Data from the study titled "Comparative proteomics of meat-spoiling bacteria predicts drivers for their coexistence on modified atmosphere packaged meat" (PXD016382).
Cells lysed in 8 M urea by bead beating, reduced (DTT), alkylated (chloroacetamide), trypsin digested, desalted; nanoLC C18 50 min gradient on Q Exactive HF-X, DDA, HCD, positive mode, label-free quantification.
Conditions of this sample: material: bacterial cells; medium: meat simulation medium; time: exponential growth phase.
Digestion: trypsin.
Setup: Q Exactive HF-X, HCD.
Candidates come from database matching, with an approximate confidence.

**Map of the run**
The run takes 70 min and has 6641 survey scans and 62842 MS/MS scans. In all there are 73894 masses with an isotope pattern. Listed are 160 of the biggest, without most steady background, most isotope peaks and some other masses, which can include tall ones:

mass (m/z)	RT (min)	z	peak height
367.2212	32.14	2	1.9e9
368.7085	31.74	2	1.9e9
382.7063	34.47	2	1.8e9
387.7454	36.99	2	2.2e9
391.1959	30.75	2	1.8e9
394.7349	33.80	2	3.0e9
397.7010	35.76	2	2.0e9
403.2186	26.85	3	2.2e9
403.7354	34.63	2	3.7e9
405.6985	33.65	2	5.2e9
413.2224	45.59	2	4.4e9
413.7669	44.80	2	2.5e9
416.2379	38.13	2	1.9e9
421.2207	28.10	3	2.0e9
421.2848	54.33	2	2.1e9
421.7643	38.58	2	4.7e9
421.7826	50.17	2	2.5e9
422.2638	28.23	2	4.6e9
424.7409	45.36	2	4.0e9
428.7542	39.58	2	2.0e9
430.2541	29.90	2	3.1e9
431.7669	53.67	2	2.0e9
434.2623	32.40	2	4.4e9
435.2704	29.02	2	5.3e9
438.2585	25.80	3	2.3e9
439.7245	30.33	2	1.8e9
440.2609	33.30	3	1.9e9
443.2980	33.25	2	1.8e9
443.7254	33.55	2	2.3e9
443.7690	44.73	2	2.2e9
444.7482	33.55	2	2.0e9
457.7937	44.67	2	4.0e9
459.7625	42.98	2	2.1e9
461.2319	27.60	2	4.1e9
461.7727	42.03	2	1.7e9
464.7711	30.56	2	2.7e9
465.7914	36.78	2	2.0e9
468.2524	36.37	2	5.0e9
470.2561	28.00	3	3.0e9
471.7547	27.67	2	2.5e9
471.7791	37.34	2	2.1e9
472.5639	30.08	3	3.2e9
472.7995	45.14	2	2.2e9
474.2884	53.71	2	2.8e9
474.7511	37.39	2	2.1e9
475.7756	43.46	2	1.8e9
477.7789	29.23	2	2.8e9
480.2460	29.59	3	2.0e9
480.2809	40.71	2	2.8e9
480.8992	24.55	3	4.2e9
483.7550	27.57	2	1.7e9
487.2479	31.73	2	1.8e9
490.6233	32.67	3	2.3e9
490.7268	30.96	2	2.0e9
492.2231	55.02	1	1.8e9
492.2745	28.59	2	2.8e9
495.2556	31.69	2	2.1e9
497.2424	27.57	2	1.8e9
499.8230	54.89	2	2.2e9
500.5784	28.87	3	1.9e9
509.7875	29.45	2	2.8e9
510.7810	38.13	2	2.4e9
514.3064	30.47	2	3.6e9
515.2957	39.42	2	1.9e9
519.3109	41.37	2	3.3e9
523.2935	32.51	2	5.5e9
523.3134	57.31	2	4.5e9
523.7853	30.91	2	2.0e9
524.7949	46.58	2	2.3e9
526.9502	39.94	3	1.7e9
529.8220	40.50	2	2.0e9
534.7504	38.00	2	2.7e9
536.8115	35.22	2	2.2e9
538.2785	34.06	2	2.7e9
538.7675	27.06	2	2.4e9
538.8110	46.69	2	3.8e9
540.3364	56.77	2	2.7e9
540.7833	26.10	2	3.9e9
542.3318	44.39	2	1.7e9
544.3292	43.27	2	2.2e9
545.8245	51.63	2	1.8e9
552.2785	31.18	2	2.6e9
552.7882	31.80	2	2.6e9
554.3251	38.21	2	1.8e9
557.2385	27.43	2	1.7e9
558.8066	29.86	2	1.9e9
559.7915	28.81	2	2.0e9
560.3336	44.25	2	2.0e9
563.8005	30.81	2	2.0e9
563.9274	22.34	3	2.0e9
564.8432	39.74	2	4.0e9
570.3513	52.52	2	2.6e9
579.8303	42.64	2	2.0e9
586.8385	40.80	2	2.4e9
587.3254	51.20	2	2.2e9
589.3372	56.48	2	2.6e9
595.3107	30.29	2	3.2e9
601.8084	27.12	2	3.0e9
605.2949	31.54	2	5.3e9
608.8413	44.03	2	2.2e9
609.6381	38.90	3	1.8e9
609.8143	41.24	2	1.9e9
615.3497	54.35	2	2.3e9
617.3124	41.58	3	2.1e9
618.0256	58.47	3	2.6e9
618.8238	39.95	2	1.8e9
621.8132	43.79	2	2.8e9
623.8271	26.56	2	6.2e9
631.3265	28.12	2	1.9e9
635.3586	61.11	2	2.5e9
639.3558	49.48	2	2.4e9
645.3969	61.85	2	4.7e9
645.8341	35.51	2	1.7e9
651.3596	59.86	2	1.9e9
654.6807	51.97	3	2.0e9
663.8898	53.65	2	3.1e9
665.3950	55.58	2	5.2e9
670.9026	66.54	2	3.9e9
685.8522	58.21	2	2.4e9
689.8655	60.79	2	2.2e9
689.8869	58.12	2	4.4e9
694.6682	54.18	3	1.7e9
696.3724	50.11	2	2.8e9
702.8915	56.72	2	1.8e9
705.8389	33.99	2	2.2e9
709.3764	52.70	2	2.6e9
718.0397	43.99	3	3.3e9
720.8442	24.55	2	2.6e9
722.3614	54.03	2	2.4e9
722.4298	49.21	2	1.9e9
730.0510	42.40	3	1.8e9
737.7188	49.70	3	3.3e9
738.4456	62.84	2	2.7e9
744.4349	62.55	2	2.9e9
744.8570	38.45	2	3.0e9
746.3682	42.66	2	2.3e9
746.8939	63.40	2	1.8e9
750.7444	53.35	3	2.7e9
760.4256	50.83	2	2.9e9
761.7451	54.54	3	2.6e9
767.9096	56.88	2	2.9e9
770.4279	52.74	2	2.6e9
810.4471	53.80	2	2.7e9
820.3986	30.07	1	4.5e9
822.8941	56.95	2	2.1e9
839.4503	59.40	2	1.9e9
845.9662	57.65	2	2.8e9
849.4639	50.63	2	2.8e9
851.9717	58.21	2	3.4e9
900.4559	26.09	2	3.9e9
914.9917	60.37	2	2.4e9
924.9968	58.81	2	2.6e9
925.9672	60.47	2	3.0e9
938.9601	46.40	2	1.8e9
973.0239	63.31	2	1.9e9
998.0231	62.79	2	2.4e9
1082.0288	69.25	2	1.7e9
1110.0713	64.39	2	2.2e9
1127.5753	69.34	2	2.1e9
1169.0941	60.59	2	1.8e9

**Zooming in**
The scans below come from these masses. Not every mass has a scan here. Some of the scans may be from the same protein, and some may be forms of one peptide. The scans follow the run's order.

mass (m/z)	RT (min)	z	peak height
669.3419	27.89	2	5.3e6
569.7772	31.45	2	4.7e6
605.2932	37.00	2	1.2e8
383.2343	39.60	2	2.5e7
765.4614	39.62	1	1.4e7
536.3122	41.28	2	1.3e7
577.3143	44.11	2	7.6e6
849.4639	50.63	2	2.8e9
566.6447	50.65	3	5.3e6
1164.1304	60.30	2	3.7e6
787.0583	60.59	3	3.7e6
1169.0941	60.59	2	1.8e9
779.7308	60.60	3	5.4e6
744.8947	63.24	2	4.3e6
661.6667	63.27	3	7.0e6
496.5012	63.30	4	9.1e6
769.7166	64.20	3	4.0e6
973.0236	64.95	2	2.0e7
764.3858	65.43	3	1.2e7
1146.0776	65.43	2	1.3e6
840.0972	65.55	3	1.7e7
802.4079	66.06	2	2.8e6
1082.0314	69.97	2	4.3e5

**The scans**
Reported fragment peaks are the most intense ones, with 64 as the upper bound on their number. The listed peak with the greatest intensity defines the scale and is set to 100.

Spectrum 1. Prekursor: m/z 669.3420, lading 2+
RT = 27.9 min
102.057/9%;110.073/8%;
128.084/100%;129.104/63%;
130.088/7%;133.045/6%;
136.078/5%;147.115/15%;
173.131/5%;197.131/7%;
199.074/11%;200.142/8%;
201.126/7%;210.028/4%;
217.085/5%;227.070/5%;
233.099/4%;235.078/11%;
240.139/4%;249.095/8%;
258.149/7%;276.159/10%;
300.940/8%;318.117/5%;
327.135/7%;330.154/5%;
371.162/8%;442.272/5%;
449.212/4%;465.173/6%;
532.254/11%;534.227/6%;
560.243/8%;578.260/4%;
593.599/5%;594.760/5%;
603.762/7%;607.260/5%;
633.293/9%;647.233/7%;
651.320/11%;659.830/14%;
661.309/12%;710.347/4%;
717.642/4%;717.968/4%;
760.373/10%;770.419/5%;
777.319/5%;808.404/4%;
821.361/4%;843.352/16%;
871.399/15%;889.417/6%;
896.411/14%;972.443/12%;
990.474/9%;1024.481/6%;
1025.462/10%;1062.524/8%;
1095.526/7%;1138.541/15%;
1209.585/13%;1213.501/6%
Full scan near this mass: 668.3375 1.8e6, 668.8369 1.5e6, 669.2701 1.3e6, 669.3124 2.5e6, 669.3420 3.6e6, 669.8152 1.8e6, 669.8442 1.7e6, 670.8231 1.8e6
Peak labels: 147.12 (y1 +K) | 276.16 (y2 +E) | 710.35 (y6) | 896.41 (y8 +GE) | 1025.46 (y9 +E) | 1138.54 (y10 +L) | 1209.59 (y11 +A) | 200.14 (b2 +KA) | 442.27 (b4 +LE) | 770.42 (b8) | 1062.52 (b10 +YE) | 129.10 (y1-H2O) | 130.09 (y1-NH3) | 258.15 (y2-H2O) | 102.06 (E immonium) | 136.08 (Y immonium)
Candidate: KALEGEAAYEEK
Estimated confidence: secure
Also possible: none found

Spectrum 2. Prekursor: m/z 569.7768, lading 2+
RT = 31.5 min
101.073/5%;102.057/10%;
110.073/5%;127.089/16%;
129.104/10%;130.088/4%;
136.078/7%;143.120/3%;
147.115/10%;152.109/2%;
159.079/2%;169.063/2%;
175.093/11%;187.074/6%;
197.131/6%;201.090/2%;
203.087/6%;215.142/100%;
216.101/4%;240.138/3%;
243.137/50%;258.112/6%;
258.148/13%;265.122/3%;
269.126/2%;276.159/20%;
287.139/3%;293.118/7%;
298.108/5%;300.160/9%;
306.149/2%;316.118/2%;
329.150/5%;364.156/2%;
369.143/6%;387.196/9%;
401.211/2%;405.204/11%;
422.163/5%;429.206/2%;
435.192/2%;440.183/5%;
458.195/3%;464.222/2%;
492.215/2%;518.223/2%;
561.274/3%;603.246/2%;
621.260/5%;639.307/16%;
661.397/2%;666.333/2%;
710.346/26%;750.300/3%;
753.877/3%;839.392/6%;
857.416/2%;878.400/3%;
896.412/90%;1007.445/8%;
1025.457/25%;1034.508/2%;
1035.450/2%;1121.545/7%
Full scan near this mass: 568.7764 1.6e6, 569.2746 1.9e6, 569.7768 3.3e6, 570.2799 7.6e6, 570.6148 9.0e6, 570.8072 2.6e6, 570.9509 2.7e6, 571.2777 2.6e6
Relative to scan 1, the neutral mass is about 199.13 Da lighter. Shared peaks include scan 1's y1, y2, y6, y8 and y9. Shifted by that mass: that scan's b4 to 243.14 (b2 here).
Peak labels: 147.12 (y1 +K) | 276.16 (y2 +E) | 405.20 (y3 +E) | 639.31 (y5 +AY) | 710.35 (y6 +A) | 839.39 (y7 +E) | 896.41 (y8 +G) | 1025.46 (y9 +E) | 243.14 (b2 +LE) | 300.16 (b3 +G) | 429.21 (b4 +E) | 129.10 (y1-H2O) | 130.09 (y1-NH3) | 258.15 (y2-H2O) | 387.20 (y3-H2O) | 878.40 (y8-H2O) | 1007.45 (y9-H2O) | 215.14 (a2) | 401.21 (a4) | 159.08 (internal EG-CO) | 169.06 (internal EG-H2O) | 187.07 (internal EG) | 201.09 (internal EA) | 258.11 (internal GEA) | 265.12 (internal YE-CO) | 293.12 (internal YE) | 298.11 (internal EGE-H2O) | 306.15 (internal AAY) | 316.12 (internal EGE) | 329.15 (internal GEAA) | 364.16 (internal AYE) | 422.16 (internal YEE) | 435.19 (internal EAAY) | 102.06 (E immonium) | 136.08 (Y immonium)
Candidate: LEGEAAYEEK
Estimated confidence: secure
Also possible: none found

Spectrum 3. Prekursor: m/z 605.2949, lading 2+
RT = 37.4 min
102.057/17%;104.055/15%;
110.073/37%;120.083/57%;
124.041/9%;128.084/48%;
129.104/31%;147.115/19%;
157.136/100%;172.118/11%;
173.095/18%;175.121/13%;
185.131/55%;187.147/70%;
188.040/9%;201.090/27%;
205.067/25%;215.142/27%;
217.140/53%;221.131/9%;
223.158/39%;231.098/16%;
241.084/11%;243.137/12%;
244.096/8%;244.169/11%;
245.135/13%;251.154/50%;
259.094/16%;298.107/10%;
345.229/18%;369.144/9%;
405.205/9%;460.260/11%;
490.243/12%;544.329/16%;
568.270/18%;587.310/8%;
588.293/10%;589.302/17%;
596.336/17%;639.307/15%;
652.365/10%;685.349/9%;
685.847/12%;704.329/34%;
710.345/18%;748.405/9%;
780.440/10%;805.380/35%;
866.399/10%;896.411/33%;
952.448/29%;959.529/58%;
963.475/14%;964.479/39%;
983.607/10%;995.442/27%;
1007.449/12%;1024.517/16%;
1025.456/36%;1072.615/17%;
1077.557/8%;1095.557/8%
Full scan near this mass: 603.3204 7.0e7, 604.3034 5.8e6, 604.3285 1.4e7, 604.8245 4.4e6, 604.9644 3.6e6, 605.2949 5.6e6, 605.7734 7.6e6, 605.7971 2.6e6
Compared with scan 2, the neutral mass is about 71.04 Da heavier. The peaks in common include scan 2's y1, y3, y5, y6, y8 and y9.
Peak labels: 147.12 (y1 +K) | 405.21 (y3 +EE) | 568.27 (y4 +Y) | 639.31 (y5 +A) | 710.35 (y6 +A) | 896.41 (y8 +GE) | 1025.46 (y9 +E) | 185.13 (b2 +AL) | 805.38 (b8) | 129.10 (y1-H2O) | 1007.45 (y9-H2O) | 157.14 (a2) | 102.06 (E immonium)
Candidate: ALEGEAAYEEK
Estimated confidence: secure
Also possible: none found
Probably mixed in: EEFTDEDGIR/2 at m/z 605.77, with 175.12 (y1) | 259.09 (b2) | 345.23 (y3) | 460.26 (y4) | 589.30 (y5) | 704.33 (y6) | 952.45 (y8)

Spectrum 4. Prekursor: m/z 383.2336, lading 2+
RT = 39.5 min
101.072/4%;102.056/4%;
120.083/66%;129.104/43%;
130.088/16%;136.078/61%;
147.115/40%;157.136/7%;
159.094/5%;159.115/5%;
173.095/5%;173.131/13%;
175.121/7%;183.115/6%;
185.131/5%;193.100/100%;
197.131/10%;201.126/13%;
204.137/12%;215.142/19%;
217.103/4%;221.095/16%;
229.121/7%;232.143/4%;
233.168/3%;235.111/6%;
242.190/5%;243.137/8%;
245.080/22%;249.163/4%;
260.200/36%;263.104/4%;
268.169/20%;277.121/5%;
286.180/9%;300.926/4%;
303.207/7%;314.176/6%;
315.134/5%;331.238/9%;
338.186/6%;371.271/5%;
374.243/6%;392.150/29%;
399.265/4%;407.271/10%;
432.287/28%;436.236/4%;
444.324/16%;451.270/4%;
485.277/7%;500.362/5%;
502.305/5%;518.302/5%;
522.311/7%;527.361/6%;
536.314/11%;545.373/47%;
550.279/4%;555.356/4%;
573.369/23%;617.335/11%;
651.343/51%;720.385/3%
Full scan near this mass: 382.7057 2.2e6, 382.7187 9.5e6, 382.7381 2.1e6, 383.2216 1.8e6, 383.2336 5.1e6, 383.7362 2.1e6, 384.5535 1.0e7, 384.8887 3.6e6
Peak labels: 147.12 (y1 +K) | 260.20 (y2 +I) | 331.24 (y3 +A) | 432.29 (y4 +T) | 545.37 (y5 +L) | 221.10 (b2 +GY) | 129.10 (y1-H2O) | 130.09 (y1-NH3) | 242.19 (y2-H2O) | 527.36 (y5-H2O) | 193.10 (a2) | 268.17 (internal LTA-H2O) | 286.18 (internal LTA) | 399.27 (internal LTAI) | 136.08 (Y immonium)
Candidate: GYLTAIK
Estimated confidence: secure
Also possible: none found

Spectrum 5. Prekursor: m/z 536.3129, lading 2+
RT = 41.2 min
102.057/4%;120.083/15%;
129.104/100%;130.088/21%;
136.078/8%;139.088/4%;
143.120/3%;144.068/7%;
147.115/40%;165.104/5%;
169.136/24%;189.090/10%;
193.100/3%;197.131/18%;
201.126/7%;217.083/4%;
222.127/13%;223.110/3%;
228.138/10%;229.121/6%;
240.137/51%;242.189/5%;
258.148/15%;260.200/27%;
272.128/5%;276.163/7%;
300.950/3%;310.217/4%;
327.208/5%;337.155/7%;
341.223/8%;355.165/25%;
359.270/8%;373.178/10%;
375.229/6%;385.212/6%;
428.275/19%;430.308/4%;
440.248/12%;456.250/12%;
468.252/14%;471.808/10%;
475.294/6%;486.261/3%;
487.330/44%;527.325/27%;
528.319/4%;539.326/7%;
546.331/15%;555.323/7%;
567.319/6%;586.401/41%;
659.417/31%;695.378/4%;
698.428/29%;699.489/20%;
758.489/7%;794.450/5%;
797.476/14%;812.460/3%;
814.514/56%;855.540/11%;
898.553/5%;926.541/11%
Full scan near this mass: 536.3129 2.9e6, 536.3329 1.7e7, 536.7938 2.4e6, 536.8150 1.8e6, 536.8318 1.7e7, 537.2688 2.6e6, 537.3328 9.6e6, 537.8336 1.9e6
Peak labels: 147.12 (y1 +K) | 260.20 (y2 +L) | 475.29 (y5 +GSA) | 546.33 (y6 +A) | 659.42 (y7 +I) | 758.49 (y8 +V) | 855.54 (y9 +P) | 428.28 (y9^2) | 217.08 (b2 +DT) | 129.10 (y1-H2O) | 130.09 (y1-NH3) | 242.19 (y2-H2O) | 528.32 (y6-H2O) | 189.09 (a2) | 310.22 (internal PVI) | 341.22 (internal VIAG)
Candidate: DTPVIAGSALK
Estimated confidence: secure
Also possible: none found

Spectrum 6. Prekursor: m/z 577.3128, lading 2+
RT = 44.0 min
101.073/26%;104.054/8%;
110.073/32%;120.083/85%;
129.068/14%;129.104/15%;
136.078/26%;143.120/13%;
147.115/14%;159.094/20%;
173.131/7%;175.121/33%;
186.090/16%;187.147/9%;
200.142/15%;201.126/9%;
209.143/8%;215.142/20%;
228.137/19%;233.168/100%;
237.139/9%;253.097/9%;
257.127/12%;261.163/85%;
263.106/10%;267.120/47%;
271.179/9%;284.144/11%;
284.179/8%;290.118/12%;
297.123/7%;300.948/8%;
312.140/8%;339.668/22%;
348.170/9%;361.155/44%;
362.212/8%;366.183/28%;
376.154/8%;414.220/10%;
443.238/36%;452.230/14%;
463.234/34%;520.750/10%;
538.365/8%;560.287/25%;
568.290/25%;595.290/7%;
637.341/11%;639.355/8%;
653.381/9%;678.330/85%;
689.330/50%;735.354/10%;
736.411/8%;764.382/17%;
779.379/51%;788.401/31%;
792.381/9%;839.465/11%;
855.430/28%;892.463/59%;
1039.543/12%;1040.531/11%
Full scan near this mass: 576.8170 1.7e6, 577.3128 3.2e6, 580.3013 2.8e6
Peak labels: no assignments
Candidate: no confident match

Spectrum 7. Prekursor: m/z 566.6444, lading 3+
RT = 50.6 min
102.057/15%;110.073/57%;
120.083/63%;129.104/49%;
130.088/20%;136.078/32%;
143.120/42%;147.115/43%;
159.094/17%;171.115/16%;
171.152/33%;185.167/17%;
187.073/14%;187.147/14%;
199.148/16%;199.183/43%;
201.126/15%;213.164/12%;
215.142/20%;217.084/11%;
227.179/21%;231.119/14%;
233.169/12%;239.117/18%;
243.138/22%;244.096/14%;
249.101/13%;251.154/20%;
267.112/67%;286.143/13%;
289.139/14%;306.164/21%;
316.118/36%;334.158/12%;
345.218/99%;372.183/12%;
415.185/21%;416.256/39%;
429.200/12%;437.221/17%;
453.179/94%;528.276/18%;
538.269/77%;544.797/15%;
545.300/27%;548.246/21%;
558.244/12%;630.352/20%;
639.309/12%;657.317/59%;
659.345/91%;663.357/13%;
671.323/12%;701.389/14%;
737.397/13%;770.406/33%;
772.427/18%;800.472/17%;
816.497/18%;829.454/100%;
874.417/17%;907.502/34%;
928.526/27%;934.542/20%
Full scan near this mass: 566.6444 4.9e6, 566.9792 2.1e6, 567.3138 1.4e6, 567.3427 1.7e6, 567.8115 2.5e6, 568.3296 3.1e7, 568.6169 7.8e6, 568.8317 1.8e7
Peak labels: 147.12 (y1 +K) | 345.22 (y3 +PT) | 416.26 (y4 +A) | 545.30 (y5 +E) | 659.35 (y6 +N) | 772.43 (y7 +I) | 829.45 (y8 +G) | 928.53 (y9 +V) | 286.14 (b3 +VGE) | 415.19 (b4 +E) | 528.28 (b5 +I) | 657.32 (b6 +E) | 770.41 (b7 +I) | 130.09 (y1-NH3) | 639.31 (b6-H2O) | 129.10 (a2) | 316.12 (internal GEE) | 372.18 (internal EEI) | 429.20 (internal GEEI) | 102.06 (E immonium)
Candidate: VGEEIEIVGINEAPTK
Estimated confidence: secure
Also possible: none found

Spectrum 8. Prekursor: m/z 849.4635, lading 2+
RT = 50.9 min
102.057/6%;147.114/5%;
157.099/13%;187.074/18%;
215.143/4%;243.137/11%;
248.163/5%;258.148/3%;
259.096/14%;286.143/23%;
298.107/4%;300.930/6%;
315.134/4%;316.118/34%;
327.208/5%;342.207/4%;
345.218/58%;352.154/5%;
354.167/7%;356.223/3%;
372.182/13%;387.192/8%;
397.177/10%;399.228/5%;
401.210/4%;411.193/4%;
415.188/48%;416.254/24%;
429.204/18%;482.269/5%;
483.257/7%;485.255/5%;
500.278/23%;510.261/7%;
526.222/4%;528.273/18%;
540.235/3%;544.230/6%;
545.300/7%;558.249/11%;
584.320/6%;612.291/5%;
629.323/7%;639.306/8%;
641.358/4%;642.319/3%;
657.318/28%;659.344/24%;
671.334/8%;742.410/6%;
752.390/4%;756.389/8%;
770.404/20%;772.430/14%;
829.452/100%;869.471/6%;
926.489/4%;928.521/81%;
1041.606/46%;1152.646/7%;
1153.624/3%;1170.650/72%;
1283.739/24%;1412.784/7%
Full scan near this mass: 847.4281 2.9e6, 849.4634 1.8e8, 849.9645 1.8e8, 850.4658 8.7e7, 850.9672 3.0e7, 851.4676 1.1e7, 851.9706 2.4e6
Same neutral mass as scan 7, at another charge and at about the same time. The peaks in common include that scan's y1, y3, y4, y5, y6, y7, y8 and y9.
Peak labels: 147.11 (y1 +K) | 248.16 (y2 +T) | 345.22 (y3 +P) | 416.25 (y4 +A) | 545.30 (y5 +E) | 659.34 (y6 +N) | 772.43 (y7 +I) | 829.45 (y8 +G) | 928.52 (y9 +V) | 1041.61 (y10 +I) | 1170.65 (y11 +E) | 1283.74 (y12 +I) | 1412.78 (y13 +E) | 157.10 (b2 +VG) | 286.14 (b3 +E) | 415.19 (b4 +E) | 528.27 (b5 +I) | 657.32 (b6 +E) | 770.40 (b7 +I) | 869.47 (b8 +V) | 926.49 (b9 +G) | 1153.62 (b11 +IN) | 327.21 (y3-H2O) | 399.23 (y4-NH3) | 642.32 (y6-NH3) | 1152.65 (y11-H2O) | 397.18 (b4-H2O) | 510.26 (b5-H2O) | 639.31 (b6-H2O) | 752.39 (b7-H2O) | 258.15 (a3) | 387.19 (a4) | 500.28 (a5) | 629.32 (a6) | 742.41 (a7) | 187.07 (internal GE) | 215.14 (internal EI-CO) | 243.14 (internal EI) | 259.10 (internal EE) | 298.11 (internal GEE-H2O) | 315.13 (internal NEA) | 316.12 (internal GEE) | 342.21 (internal EIV) | 356.22 (internal IEI) | 372.18 (internal EEI) | 429.20 (internal GEEI) | 102.06 (E immonium)
Candidate: VGEEIEIVGINEAPTK
Estimated confidence: secure
Also possible: none found

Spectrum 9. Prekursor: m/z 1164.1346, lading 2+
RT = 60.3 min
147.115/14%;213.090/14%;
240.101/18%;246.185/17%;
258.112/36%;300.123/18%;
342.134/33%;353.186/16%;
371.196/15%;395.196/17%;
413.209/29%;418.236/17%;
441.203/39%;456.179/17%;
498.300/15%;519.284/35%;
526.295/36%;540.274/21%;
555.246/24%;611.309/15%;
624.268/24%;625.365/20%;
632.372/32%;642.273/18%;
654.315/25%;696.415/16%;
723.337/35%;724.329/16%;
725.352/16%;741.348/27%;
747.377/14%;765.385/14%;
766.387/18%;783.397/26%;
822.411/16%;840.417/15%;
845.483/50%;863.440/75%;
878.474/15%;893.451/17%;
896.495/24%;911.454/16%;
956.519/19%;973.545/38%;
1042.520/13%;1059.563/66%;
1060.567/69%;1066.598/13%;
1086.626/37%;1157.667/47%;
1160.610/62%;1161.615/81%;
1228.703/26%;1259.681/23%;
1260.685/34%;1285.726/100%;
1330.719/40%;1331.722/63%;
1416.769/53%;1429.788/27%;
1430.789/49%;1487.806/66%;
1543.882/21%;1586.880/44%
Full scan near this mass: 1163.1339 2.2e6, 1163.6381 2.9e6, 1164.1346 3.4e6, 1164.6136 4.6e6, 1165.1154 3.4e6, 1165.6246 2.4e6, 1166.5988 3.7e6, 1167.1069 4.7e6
Peak labels: no assignments
Candidate: not identified

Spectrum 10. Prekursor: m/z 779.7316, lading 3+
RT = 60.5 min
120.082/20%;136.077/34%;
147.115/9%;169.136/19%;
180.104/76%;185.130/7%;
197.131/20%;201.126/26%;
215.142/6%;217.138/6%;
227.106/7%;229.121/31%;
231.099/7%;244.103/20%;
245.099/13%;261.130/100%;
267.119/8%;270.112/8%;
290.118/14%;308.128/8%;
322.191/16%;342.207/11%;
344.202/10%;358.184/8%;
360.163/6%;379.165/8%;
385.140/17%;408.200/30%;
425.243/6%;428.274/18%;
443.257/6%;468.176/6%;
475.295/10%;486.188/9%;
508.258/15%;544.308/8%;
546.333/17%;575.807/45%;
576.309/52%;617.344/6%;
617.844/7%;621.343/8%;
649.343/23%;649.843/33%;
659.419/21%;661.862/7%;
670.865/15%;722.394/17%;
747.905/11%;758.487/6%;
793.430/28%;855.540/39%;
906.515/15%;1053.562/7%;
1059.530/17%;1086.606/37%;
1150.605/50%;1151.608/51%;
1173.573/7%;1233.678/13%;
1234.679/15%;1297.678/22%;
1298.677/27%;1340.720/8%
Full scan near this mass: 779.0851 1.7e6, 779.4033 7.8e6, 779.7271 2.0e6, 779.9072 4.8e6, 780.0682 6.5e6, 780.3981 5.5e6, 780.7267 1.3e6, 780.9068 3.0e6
Compared with scan 5, the neutral mass is about 1265.56 Da heavier. Shared peaks include that scan's y1, y5, y6, y7, y8, y9 and y9^2.
Peak labels: 147.12 (y1 +K) | 475.30 (y5) | 546.33 (y6 +A) | 659.42 (y7 +I) | 758.49 (y8 +V) | 855.54 (y9 +P) | 428.27 (y9^2) | 1340.72 (y14) | 670.87 (y14^2) | 229.12 (b2 +DL) | 342.21 (b3 +L) | 443.26 (b4 +T) | 661.86 (y14-H2O^2) | 425.24 (b4-H2O) | 201.13 (a2) | 270.11 (internal PGD) | 360.16 (internal DFP) | 385.14 (internal PGDD) | 486.19 (internal PGDDT) | 120.08 (F immonium) | 136.08 (Y immonium)
Candidate: DLLTEYDFPGDDTPVIAGSALK
Estimated confidence: probable
Also possible: none found
Probably mixed in: IM(+15.99)FPM(+15.99)IATLGEFR/2 at m/z 779.41, with 261.13 (b2) | 322.19 (y2) | 408.20 (b3) | 508.26 (y4) | 621.34 (y5) | 722.39 (y6) | 793.43 (y7) | 906.52 (y8) | 1150.61 (y10) | 1297.68 (y11)

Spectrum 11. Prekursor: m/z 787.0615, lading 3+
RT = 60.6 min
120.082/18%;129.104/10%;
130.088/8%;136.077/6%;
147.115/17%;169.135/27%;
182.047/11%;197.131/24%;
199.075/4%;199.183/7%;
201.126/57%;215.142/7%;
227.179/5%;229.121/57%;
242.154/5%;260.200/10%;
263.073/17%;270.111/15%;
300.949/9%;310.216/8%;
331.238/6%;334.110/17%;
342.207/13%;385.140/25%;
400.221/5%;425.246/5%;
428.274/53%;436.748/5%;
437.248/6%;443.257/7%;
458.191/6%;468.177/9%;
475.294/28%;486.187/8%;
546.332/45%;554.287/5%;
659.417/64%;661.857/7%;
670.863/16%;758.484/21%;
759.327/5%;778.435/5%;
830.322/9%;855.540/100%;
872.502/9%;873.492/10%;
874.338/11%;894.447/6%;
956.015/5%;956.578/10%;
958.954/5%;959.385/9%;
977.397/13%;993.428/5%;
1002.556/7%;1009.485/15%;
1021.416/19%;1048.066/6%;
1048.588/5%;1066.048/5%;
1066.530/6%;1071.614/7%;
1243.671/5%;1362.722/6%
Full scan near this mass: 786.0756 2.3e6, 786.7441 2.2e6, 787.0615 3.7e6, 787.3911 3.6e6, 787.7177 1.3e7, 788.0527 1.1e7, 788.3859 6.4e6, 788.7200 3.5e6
Against scan 10, this peptide measures about 21.99 Da heavier. Recurring here: scan 10's y1, y5, y6, y7, y8, y9, y9^2 and y14^2.
Peak labels: 147.12 (y1 +K) | 260.20 (y2 +L) | 331.24 (y3 +A) | 475.29 (y5 +GS) | 546.33 (y6 +A) | 659.42 (y7 +I) | 758.48 (y8 +V) | 855.54 (y9 +P) | 428.27 (y9^2) | 1071.61 (y11 +DT) | 1243.67 (y13 +GD) | 670.86 (y14^2 +P) | 958.95 (y18^2) | 1009.49 (y19^2 +T) | 229.12 (b2 +DL) | 342.21 (b3 +L) | 443.26 (b4 +T) | 129.10 (y1-H2O) | 130.09 (y1-NH3) | 661.86 (y14-H2O^2) | 425.25 (b4-H2O) | 201.13 (a2) | 169.14 (internal PV-CO) | 197.13 (internal PV) | 199.18 (internal LL-CO) | 215.14 (internal LT) | 227.18 (internal LL) | 242.15 (internal IAG) | 270.11 (internal PGD) | 310.22 (internal PVI) | 385.14 (internal PGDD) | 486.19 (internal PGDDT) | 120.08 (F immonium) | 136.08 (Y immonium)
Candidate: DLLTEYDFPGDDTPVIAGSALK with a sodium ion in place of a proton (+21.982 Da) (unlocalised)
Estimated confidence: probable
Also possible: none found

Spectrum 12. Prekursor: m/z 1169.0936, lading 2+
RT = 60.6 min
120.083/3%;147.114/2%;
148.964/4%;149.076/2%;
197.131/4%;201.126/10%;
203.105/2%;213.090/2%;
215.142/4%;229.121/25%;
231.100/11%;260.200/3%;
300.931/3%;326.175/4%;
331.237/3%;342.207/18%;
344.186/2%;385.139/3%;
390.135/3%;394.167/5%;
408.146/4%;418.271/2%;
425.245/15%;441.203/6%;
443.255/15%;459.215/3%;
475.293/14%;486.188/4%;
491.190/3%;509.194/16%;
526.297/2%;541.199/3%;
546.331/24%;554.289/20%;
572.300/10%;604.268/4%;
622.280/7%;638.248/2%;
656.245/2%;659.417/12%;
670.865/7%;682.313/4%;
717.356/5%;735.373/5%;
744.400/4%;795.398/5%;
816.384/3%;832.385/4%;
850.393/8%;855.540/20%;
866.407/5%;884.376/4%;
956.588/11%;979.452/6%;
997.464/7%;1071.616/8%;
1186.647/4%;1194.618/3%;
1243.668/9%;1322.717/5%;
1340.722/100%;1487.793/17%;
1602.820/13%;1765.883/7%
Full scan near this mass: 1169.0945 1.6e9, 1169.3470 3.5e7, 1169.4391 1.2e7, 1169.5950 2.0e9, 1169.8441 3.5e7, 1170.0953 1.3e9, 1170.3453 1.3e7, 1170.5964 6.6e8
Same neutral mass as scan 10, in a different charge state and at about the same time. Recurring here: scan 10's b4, y1, y5, y6, y7, y9, y14 and y14^2.
Peak labels: 147.11 (y1 +K) | 260.20 (y2 +L) | 331.24 (y3 +A) | 418.27 (y4 +S) | 475.29 (y5 +G) | 546.33 (y6 +A) | 659.42 (y7 +I) | 855.54 (y9 +PV) | 956.59 (y10 +T) | 1071.62 (y11 +D) | 1186.65 (y12 +D) | 1243.67 (y13 +G) | 1340.72 (y14 +P) | 670.87 (y14^2) | 1487.79 (y15 +F) | 744.40 (y15^2) | 1602.82 (y16 +D) | 1765.88 (y17 +Y) | 229.12 (b2 +DL) | 342.21 (b3 +L) | 443.26 (b4 +T) | 572.30 (b5 +E) | 850.39 (b7 +YD) | 997.46 (b8 +F) | 1322.72 (y14-H2O) | 425.25 (b4-H2O) | 554.29 (b5-H2O) | 717.36 (b6-H2O) | 832.39 (b7-H2O) | 979.45 (b8-H2O) | 201.13 (a2) | 197.13 (internal PV) | 203.11 (internal TE-CO) | 213.09 (internal TE-H2O) | 215.14 (internal LT) | 231.10 (internal TE) | 326.18 (internal LTE-H2O) | 344.19 (internal LTE) | 385.14 (internal PGDD) | 390.14 (internal EYD-H2O) | 394.17 (internal TEY) | 408.15 (internal EYD) | 486.19 (internal PGDDT) | 509.19 (internal TEYD) | 120.08 (F immonium)
Candidate: DLLTEYDFPGDDTPVIAGSALK
Estimated confidence: secure
Also possible: none found

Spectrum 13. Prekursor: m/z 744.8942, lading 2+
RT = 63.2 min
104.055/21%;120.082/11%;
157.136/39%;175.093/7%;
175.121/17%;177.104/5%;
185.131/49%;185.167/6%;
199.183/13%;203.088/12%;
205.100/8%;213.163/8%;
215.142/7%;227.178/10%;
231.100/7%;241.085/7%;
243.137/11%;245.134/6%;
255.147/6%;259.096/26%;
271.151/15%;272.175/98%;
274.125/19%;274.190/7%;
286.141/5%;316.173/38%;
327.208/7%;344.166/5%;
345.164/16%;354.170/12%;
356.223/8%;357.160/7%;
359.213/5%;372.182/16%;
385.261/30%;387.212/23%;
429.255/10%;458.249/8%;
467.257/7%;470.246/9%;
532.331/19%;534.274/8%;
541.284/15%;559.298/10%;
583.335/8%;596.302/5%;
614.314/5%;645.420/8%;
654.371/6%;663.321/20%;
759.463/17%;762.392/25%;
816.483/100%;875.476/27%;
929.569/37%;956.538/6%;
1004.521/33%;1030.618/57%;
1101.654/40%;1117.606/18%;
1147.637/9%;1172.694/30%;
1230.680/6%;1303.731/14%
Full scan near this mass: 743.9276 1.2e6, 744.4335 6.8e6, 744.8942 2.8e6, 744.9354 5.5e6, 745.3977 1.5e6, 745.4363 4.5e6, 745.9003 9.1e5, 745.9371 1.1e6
Peak labels: 175.12 (y1 +R) | 274.19 (y2 +V) | 534.27 (y4 +ME) | 663.32 (y5 +E) | 762.39 (y6 +V) | 875.48 (y7 +L) | 1004.52 (y8 +E) | 1117.61 (y9 +I) | 1230.68 (y10 +L) | 259.10 (b2 +EE) | 372.18 (b3 +L) | 614.31 (b5 +IE) | 241.09 (b2-H2O) | 354.17 (b3-H2O) | 467.26 (b4-H2O) | 596.30 (b5-H2O) | 231.10 (a2) | 356.22 (internal ELI) | 104.06 (M immonium)
Candidate: EELIELVEMEVR
Estimated confidence: uncertain
Also possible: EELLELVEMEVR (uncertain)
The I/L forms fit the peaks equally well.

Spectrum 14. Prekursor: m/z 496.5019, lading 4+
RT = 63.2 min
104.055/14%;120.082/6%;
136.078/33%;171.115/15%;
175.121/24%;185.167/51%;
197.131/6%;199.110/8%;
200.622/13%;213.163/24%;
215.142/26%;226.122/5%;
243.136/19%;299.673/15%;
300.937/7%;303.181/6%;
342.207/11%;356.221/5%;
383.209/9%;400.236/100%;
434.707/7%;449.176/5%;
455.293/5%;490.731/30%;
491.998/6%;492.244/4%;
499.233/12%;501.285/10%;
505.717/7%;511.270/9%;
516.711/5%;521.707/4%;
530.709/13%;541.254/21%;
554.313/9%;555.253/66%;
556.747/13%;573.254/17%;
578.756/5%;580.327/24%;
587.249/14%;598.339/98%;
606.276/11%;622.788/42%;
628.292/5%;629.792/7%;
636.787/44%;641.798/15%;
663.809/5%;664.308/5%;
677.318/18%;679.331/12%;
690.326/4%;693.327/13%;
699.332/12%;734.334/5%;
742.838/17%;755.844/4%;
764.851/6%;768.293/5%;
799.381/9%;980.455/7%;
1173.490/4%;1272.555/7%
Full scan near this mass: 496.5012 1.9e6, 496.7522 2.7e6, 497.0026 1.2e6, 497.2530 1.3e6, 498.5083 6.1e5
Peak labels: 175.12 (y1 +R) | 303.18 (y2 +Q) | 400.24 (y3 +P) | 200.62 (y3^2) | 501.29 (y4 +T) | 598.34 (y5 +P) | 299.67 (y5^2) | 578.76 (y9^2) | 628.29 (y10^2 +V) | 663.81 (y11^2 +A) | 699.33 (y12^2 +A) | 764.85 (y13^2 +M) | 213.16 (b2 +VL) | 342.21 (b3 +E) | 455.29 (b4 +L) | 980.46 (b9) | 1272.56 (b11 +EY) | 383.21 (y3-NH3) | 580.33 (y5-H2O) | 690.33 (y12-H2O^2) | 755.84 (y13-H2O^2) | 185.17 (a2) | 492.00 (p-H2O^4) | 492.24 (p-NH3^4) | 171.12 (internal AV) | 199.11 (internal PT) | 215.14 (internal LE-CO) | 226.12 (internal PQ) | 243.14 (internal LE) | 356.22 (internal LEL) | 104.06 (M immonium) | 136.08 (Y immonium) | 664.31 (y11^2 13C)
Candidate: VLELMAAVDEYIPTPQR with a calcium ion in place of two protons (+37.947 Da); the site is not settled
Estimated confidence: probable
Also possible: none found

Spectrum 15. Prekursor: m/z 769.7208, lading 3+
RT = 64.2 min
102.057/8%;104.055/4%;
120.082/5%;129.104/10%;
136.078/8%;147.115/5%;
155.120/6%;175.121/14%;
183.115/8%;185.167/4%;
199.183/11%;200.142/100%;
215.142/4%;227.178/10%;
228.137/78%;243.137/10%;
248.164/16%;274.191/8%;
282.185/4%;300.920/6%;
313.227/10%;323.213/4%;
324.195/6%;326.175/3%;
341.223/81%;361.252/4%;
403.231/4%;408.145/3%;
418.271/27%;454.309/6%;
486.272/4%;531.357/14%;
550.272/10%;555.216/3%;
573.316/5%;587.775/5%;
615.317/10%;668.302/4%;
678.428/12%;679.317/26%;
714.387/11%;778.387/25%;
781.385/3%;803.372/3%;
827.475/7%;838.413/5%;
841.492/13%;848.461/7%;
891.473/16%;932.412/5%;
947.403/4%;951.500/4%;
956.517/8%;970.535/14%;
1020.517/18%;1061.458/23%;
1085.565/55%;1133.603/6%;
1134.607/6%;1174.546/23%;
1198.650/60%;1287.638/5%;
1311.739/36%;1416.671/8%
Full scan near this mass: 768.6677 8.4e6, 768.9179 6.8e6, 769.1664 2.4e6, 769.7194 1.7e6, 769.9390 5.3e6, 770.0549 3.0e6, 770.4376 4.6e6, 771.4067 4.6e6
Peak labels: 175.12 (y1 +R) | 274.19 (y2 +V) | 403.23 (y3 +E) | 550.27 (y4 +M(+15.99)) | 679.32 (y5 +E) | 778.39 (y6 +V) | 891.47 (y7 +L) | 1020.52 (y8 +E) | 1133.60 (y9 +L) | 573.32 (b5) | 803.37 (b7 +DD) | 932.41 (b8 +E) | 1061.46 (b9 +E) | 1174.55 (b10 +L) | 587.78 (b10^2) | 1287.64 (b11 +L) | 1416.67 (b12 +E) | 486.27 (y4-CH4SO) | 615.32 (y5-CH4SO) | 714.39 (y6-CH4SO) | 827.48 (y7-CH4SO) | 956.52 (y8-CH4SO) | 1311.74 (y11-CH4SO) | 326.18 (b3-NH3) | 102.06 (E immonium) | 104.06 (M immonium) | 1134.61 (y9 13C)
Candidate: KVDMVDDEELLELVEM(+15.99)EVR
Estimated confidence: secure
Also possible: none found

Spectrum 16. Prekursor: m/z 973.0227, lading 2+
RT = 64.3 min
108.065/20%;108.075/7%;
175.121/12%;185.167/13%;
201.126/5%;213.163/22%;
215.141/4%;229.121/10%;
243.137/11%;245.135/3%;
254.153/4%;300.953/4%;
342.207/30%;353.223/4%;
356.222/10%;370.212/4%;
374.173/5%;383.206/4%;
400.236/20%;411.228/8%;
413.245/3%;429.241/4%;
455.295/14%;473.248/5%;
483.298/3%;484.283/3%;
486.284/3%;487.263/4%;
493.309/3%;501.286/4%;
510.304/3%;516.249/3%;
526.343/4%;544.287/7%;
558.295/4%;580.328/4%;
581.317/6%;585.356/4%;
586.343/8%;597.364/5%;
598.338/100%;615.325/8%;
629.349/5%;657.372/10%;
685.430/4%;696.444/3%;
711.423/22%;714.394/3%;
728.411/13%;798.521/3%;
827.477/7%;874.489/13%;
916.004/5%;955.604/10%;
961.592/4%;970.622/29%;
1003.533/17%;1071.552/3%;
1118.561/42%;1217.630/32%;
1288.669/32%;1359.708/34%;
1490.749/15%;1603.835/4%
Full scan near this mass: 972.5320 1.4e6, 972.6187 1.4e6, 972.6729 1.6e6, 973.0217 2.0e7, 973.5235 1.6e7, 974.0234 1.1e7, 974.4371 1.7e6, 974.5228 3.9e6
Compared with scan 14, this peptide measures about 37.95 Da lighter. Shared peaks include scan 14's b2, b3, b4, y1, y3, y4 and y5.
Peak labels: 175.12 (y1 +R) | 400.24 (y3 +PQ) | 501.29 (y4 +T) | 598.34 (y5 +P) | 711.42 (y6 +I) | 874.49 (y7 +Y) | 1003.53 (y8 +E) | 1118.56 (y9 +D) | 1217.63 (y10 +V) | 1288.67 (y11 +A) | 1359.71 (y12 +A) | 1490.75 (y13 +M) | 1603.84 (y14 +L) | 213.16 (b2 +VL) | 342.21 (b3 +E) | 455.30 (b4 +L) | 657.37 (b6 +MA) | 728.41 (b7 +A) | 827.48 (b8 +V) | 1071.55 (b10 +DE) | 383.21 (y3-NH3) | 580.33 (y5-H2O) | 581.32 (y5-NH3) | 185.17 (a2) | 215.14 (internal LE-CO) | 243.14 (internal LE) | 245.14 (internal LM) | 356.22 (internal LEL) | 487.26 (internal LELM)
Candidate: VLELMAAVDEYIPTPQR
Estimated confidence: secure
Also possible: none found

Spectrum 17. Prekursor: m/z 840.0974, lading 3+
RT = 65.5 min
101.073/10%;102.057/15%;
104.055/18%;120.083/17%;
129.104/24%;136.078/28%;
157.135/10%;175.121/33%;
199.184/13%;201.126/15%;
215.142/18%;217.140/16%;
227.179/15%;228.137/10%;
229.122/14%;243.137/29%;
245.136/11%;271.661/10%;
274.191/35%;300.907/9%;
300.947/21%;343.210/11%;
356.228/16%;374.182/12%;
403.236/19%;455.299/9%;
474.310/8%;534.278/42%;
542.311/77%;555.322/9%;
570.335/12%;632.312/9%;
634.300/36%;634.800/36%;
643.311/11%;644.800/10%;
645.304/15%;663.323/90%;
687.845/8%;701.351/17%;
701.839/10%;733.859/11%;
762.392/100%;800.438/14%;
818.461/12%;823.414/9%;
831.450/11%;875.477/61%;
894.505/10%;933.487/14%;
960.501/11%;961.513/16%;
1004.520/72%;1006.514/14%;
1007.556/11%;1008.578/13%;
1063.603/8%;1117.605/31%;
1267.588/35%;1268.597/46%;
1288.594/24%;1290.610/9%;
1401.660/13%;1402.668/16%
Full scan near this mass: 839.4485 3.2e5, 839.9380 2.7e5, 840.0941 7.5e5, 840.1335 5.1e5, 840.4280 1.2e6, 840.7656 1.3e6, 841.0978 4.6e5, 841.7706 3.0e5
Relative to scan 15, this peptide measures about 211.13 Da heavier. Shared peaks include that scan's y1, y2 and y3.
Peak labels: 175.12 (y1 +R) | 274.19 (y2 +V) | 403.24 (y3 +E) | 534.28 (y4 +M) | 663.32 (y5 +E) | 762.39 (y6 +V) | 875.48 (y7 +L) | 1004.52 (y8 +E) | 1117.61 (y9 +L) | 228.14 (b2 +LN) | 356.23 (b3 +K) | 455.30 (b4 +V) | 570.34 (b5 +D) | 800.44 (b7 +MV) | 1288.59 (b11) | 644.80 (b11^2) | 1401.66 (b12 +L) | 645.30 (y5-H2O) | 199.18 (internal LL-CO) | 201.13 (internal VE-CO) | 215.14 (internal EL-CO) | 227.18 (internal LL) | 229.12 (internal VE) | 243.14 (internal EL) | 102.06 (E immonium) | 104.06 (M immonium) | 1402.67 (b12 13C)
Candidate: LNKVDMVDDEELLELVEMEVR
Estimated confidence: secure
Also possible: none found

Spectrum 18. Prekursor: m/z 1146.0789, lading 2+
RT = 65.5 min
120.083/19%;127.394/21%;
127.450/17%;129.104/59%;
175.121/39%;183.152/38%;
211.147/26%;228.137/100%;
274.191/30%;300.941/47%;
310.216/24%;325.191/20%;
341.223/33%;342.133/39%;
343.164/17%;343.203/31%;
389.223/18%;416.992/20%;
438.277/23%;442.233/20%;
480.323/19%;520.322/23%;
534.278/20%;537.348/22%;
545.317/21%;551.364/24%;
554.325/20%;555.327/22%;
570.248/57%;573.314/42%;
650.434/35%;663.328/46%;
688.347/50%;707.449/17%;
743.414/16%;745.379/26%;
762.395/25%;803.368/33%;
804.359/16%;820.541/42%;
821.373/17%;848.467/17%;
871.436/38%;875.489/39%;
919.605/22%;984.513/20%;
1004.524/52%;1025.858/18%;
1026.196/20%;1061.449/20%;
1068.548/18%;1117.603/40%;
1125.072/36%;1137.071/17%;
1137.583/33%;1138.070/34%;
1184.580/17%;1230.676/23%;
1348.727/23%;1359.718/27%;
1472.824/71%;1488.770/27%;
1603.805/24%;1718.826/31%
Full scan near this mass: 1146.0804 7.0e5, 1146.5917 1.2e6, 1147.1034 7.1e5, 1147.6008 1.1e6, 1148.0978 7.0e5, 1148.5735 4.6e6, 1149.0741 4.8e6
Against scan 15, the neutral mass is about 16.00 Da lighter. The peaks in common include scan 15's b5, b7, b9, y1 and y2. Shifted by that mass: scan 15's y4 to 534.28, y5 to 663.33, y6 to 762.40, y7 to 875.49, y8 to 1004.52.
Peak labels: 175.12 (y1 +R) | 274.19 (y2 +V) | 534.28 (y4 +ME) | 663.33 (y5 +E) | 762.40 (y6 +V) | 875.49 (y7 +L) | 1004.52 (y8 +E) | 1117.60 (y9 +L) | 1230.68 (y10 +L) | 1359.72 (y11 +E) | 1488.77 (y12 +E) | 1603.81 (y13 +D) | 1718.83 (y14 +D) | 343.20 (b3 +KVD) | 573.31 (b5 +MV) | 688.35 (b6 +D) | 803.37 (b7 +D) | 1061.45 (b9 +EE) | 211.15 (b2-NH3) | 325.19 (b3-H2O) | 545.32 (a5) | 1137.07 (p-H2O^2)
Candidate: KVDMVDDEELLELVEMEVR
Estimated confidence: secure
Also possible: none found

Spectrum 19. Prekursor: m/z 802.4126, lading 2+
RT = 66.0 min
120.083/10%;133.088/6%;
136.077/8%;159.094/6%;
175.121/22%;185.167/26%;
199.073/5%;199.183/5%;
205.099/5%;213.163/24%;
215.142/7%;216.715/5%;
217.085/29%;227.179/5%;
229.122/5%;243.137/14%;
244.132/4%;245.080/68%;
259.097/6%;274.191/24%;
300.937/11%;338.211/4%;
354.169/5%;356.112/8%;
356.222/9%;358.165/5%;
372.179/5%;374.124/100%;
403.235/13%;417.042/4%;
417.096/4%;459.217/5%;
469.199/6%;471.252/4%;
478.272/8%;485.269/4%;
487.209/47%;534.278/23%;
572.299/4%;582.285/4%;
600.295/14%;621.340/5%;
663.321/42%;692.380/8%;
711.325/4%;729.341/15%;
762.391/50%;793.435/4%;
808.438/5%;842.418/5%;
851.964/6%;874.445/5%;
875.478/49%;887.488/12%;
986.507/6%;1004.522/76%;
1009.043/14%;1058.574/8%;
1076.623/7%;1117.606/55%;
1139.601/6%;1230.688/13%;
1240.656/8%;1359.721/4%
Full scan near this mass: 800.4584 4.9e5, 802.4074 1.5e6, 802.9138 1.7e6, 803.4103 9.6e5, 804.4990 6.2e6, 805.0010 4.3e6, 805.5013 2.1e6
Peak labels: 175.12 (y1 +R) | 274.19 (y2 +V) | 403.24 (y3 +E) | 534.28 (y4 +M) | 663.32 (y5 +E) | 762.39 (y6 +V) | 875.48 (y7 +L) | 1004.52 (y8 +E) | 1117.61 (y9 +I) | 1230.69 (y10 +L) | 245.08 (b2 +DE) | 374.12 (b3 +E) | 487.21 (b4 +L) | 600.30 (b5 +I) | 729.34 (b6 +E) | 842.42 (b7 +L) | 986.51 (y8-H2O) | 356.11 (b3-H2O) | 469.20 (b4-H2O) | 582.29 (b5-H2O) | 711.33 (b6-H2O) | 217.09 (a2) | 459.22 (a4) | 572.30 (a5) | 185.17 (internal LV-CO) | 199.18 (internal LI-CO) | 213.16 (internal LV) | 215.14 (internal EL-CO) | 227.18 (internal LI) | 229.12 (internal VE) | 243.14 (internal EL) | 259.10 (internal EE) | 338.21 (internal ELI-H2O) | 354.17 (internal EEL-H2O) | 356.22 (internal ELI) | 372.18 (internal EEL) | 471.25 (internal ELVE) | 485.27 (internal EELI)
Candidate: DEELIELVEMEVR
Estimated confidence: uncertain
Also possible: DEELLELVEMEVR (uncertain)
The I/L forms fit the peaks equally well.

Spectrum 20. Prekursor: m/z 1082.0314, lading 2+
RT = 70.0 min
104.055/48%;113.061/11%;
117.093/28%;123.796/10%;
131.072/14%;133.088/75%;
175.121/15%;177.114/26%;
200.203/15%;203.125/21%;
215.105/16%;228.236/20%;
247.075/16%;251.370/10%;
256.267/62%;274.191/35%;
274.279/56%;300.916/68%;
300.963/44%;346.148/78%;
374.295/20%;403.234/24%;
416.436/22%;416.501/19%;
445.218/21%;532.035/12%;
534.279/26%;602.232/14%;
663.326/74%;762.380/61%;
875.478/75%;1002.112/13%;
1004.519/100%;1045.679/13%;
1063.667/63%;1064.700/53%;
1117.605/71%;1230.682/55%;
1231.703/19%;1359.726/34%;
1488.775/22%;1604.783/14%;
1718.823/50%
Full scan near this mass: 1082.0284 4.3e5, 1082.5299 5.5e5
Compared with scan 18, this peptide measures about 128.09 Da lighter. Recurring here: that scan's y6, y7, y8, y9, y10, y11, y12 and y14. Moved by the same mass: scan 18's b3 to 215.11 (b2 here), b5 to 445.22 (b4 here).
Peak labels: 175.12 (y1 +R) | 274.19 (y2 +V) | 403.23 (y3 +E) | 534.28 (y4 +M) | 663.33 (y5 +E) | 762.38 (y6 +V) | 875.48 (y7 +L) | 1004.52 (y8 +E) | 1117.61 (y9 +L) | 1230.68 (y10 +L) | 1359.73 (y11 +E) | 1488.78 (y12 +E) | 1718.82 (y14 +DD) | 215.11 (b2 +VD) | 346.15 (b3 +M) | 445.22 (b4 +V) | 247.08 (internal DM) | 104.06 (M immonium)
Candidate: VDMVDDEELLELVEMEVR
Estimated confidence: secure
Also possible: none found

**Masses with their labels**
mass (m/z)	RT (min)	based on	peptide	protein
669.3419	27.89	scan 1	KALEGEAAYEEK	tuf
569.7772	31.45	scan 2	LEGEAAYEEK	tuf
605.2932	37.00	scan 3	ALEGEAAYEEK	tuf
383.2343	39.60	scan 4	GYLTAIK	Protein YjdM (A0AAW9K8Z7)
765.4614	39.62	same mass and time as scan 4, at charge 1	GYLTAIK	Protein YjdM (A0AAW9K8Z7)
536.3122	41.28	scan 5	DTPVIAGSALK	tuf
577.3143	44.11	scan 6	unlabelled	-
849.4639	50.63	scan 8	VGEEIEIVGINEAPTK	tuf
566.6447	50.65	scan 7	VGEEIEIVGINEAPTK	tuf
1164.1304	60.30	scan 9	unlabelled	-
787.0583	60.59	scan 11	DLLTEYDFPGDDTPVIAGSALK with a sodium ion in place of a proton (+21.982 Da) (unlocalised)	tuf
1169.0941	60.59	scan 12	DLLTEYDFPGDDTPVIAGSALK	tuf
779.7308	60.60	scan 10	DLLTEYDFPGDDTPVIAGSALK	tuf
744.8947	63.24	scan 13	EELIELVEMEVR (I or L uncertain)	tuf
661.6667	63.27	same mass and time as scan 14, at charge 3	VLELMAAVDEYIPTPQR plus a calcium ion in place of two protons (+37.947 Da), site not determined	tuf
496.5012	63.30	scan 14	VLELMAAVDEYIPTPQR with a calcium ion in place of two protons (+37.947 Da) (unlocalised)	tuf
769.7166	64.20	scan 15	KVDMVDDEELLELVEM(+15.99)EVR	tuf
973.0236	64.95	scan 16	VLELMAAVDEYIPTPQR	tuf
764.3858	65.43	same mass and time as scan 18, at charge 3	KVDMVDDEELLELVEMEVR	tuf
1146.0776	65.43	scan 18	KVDMVDDEELLELVEMEVR	tuf
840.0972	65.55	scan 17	LNKVDMVDDEELLELVEMEVR	tuf
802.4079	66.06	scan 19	DEELIELVEMEVR (I or L uncertain)	tuf
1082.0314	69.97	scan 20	VDMVDDEELLELVEMEVR	tuf

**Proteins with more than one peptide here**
- Scans 1, 2, 3, 5, 7, 8, 10, 11, 12, 13, 14, 15, 16, 17, 18, 19 and 20: 12 peptides of Elongation factor Tu (tuf, A0AAW9K5J9). These scans cover residues 135-205 and 239-254 of its 298 residues.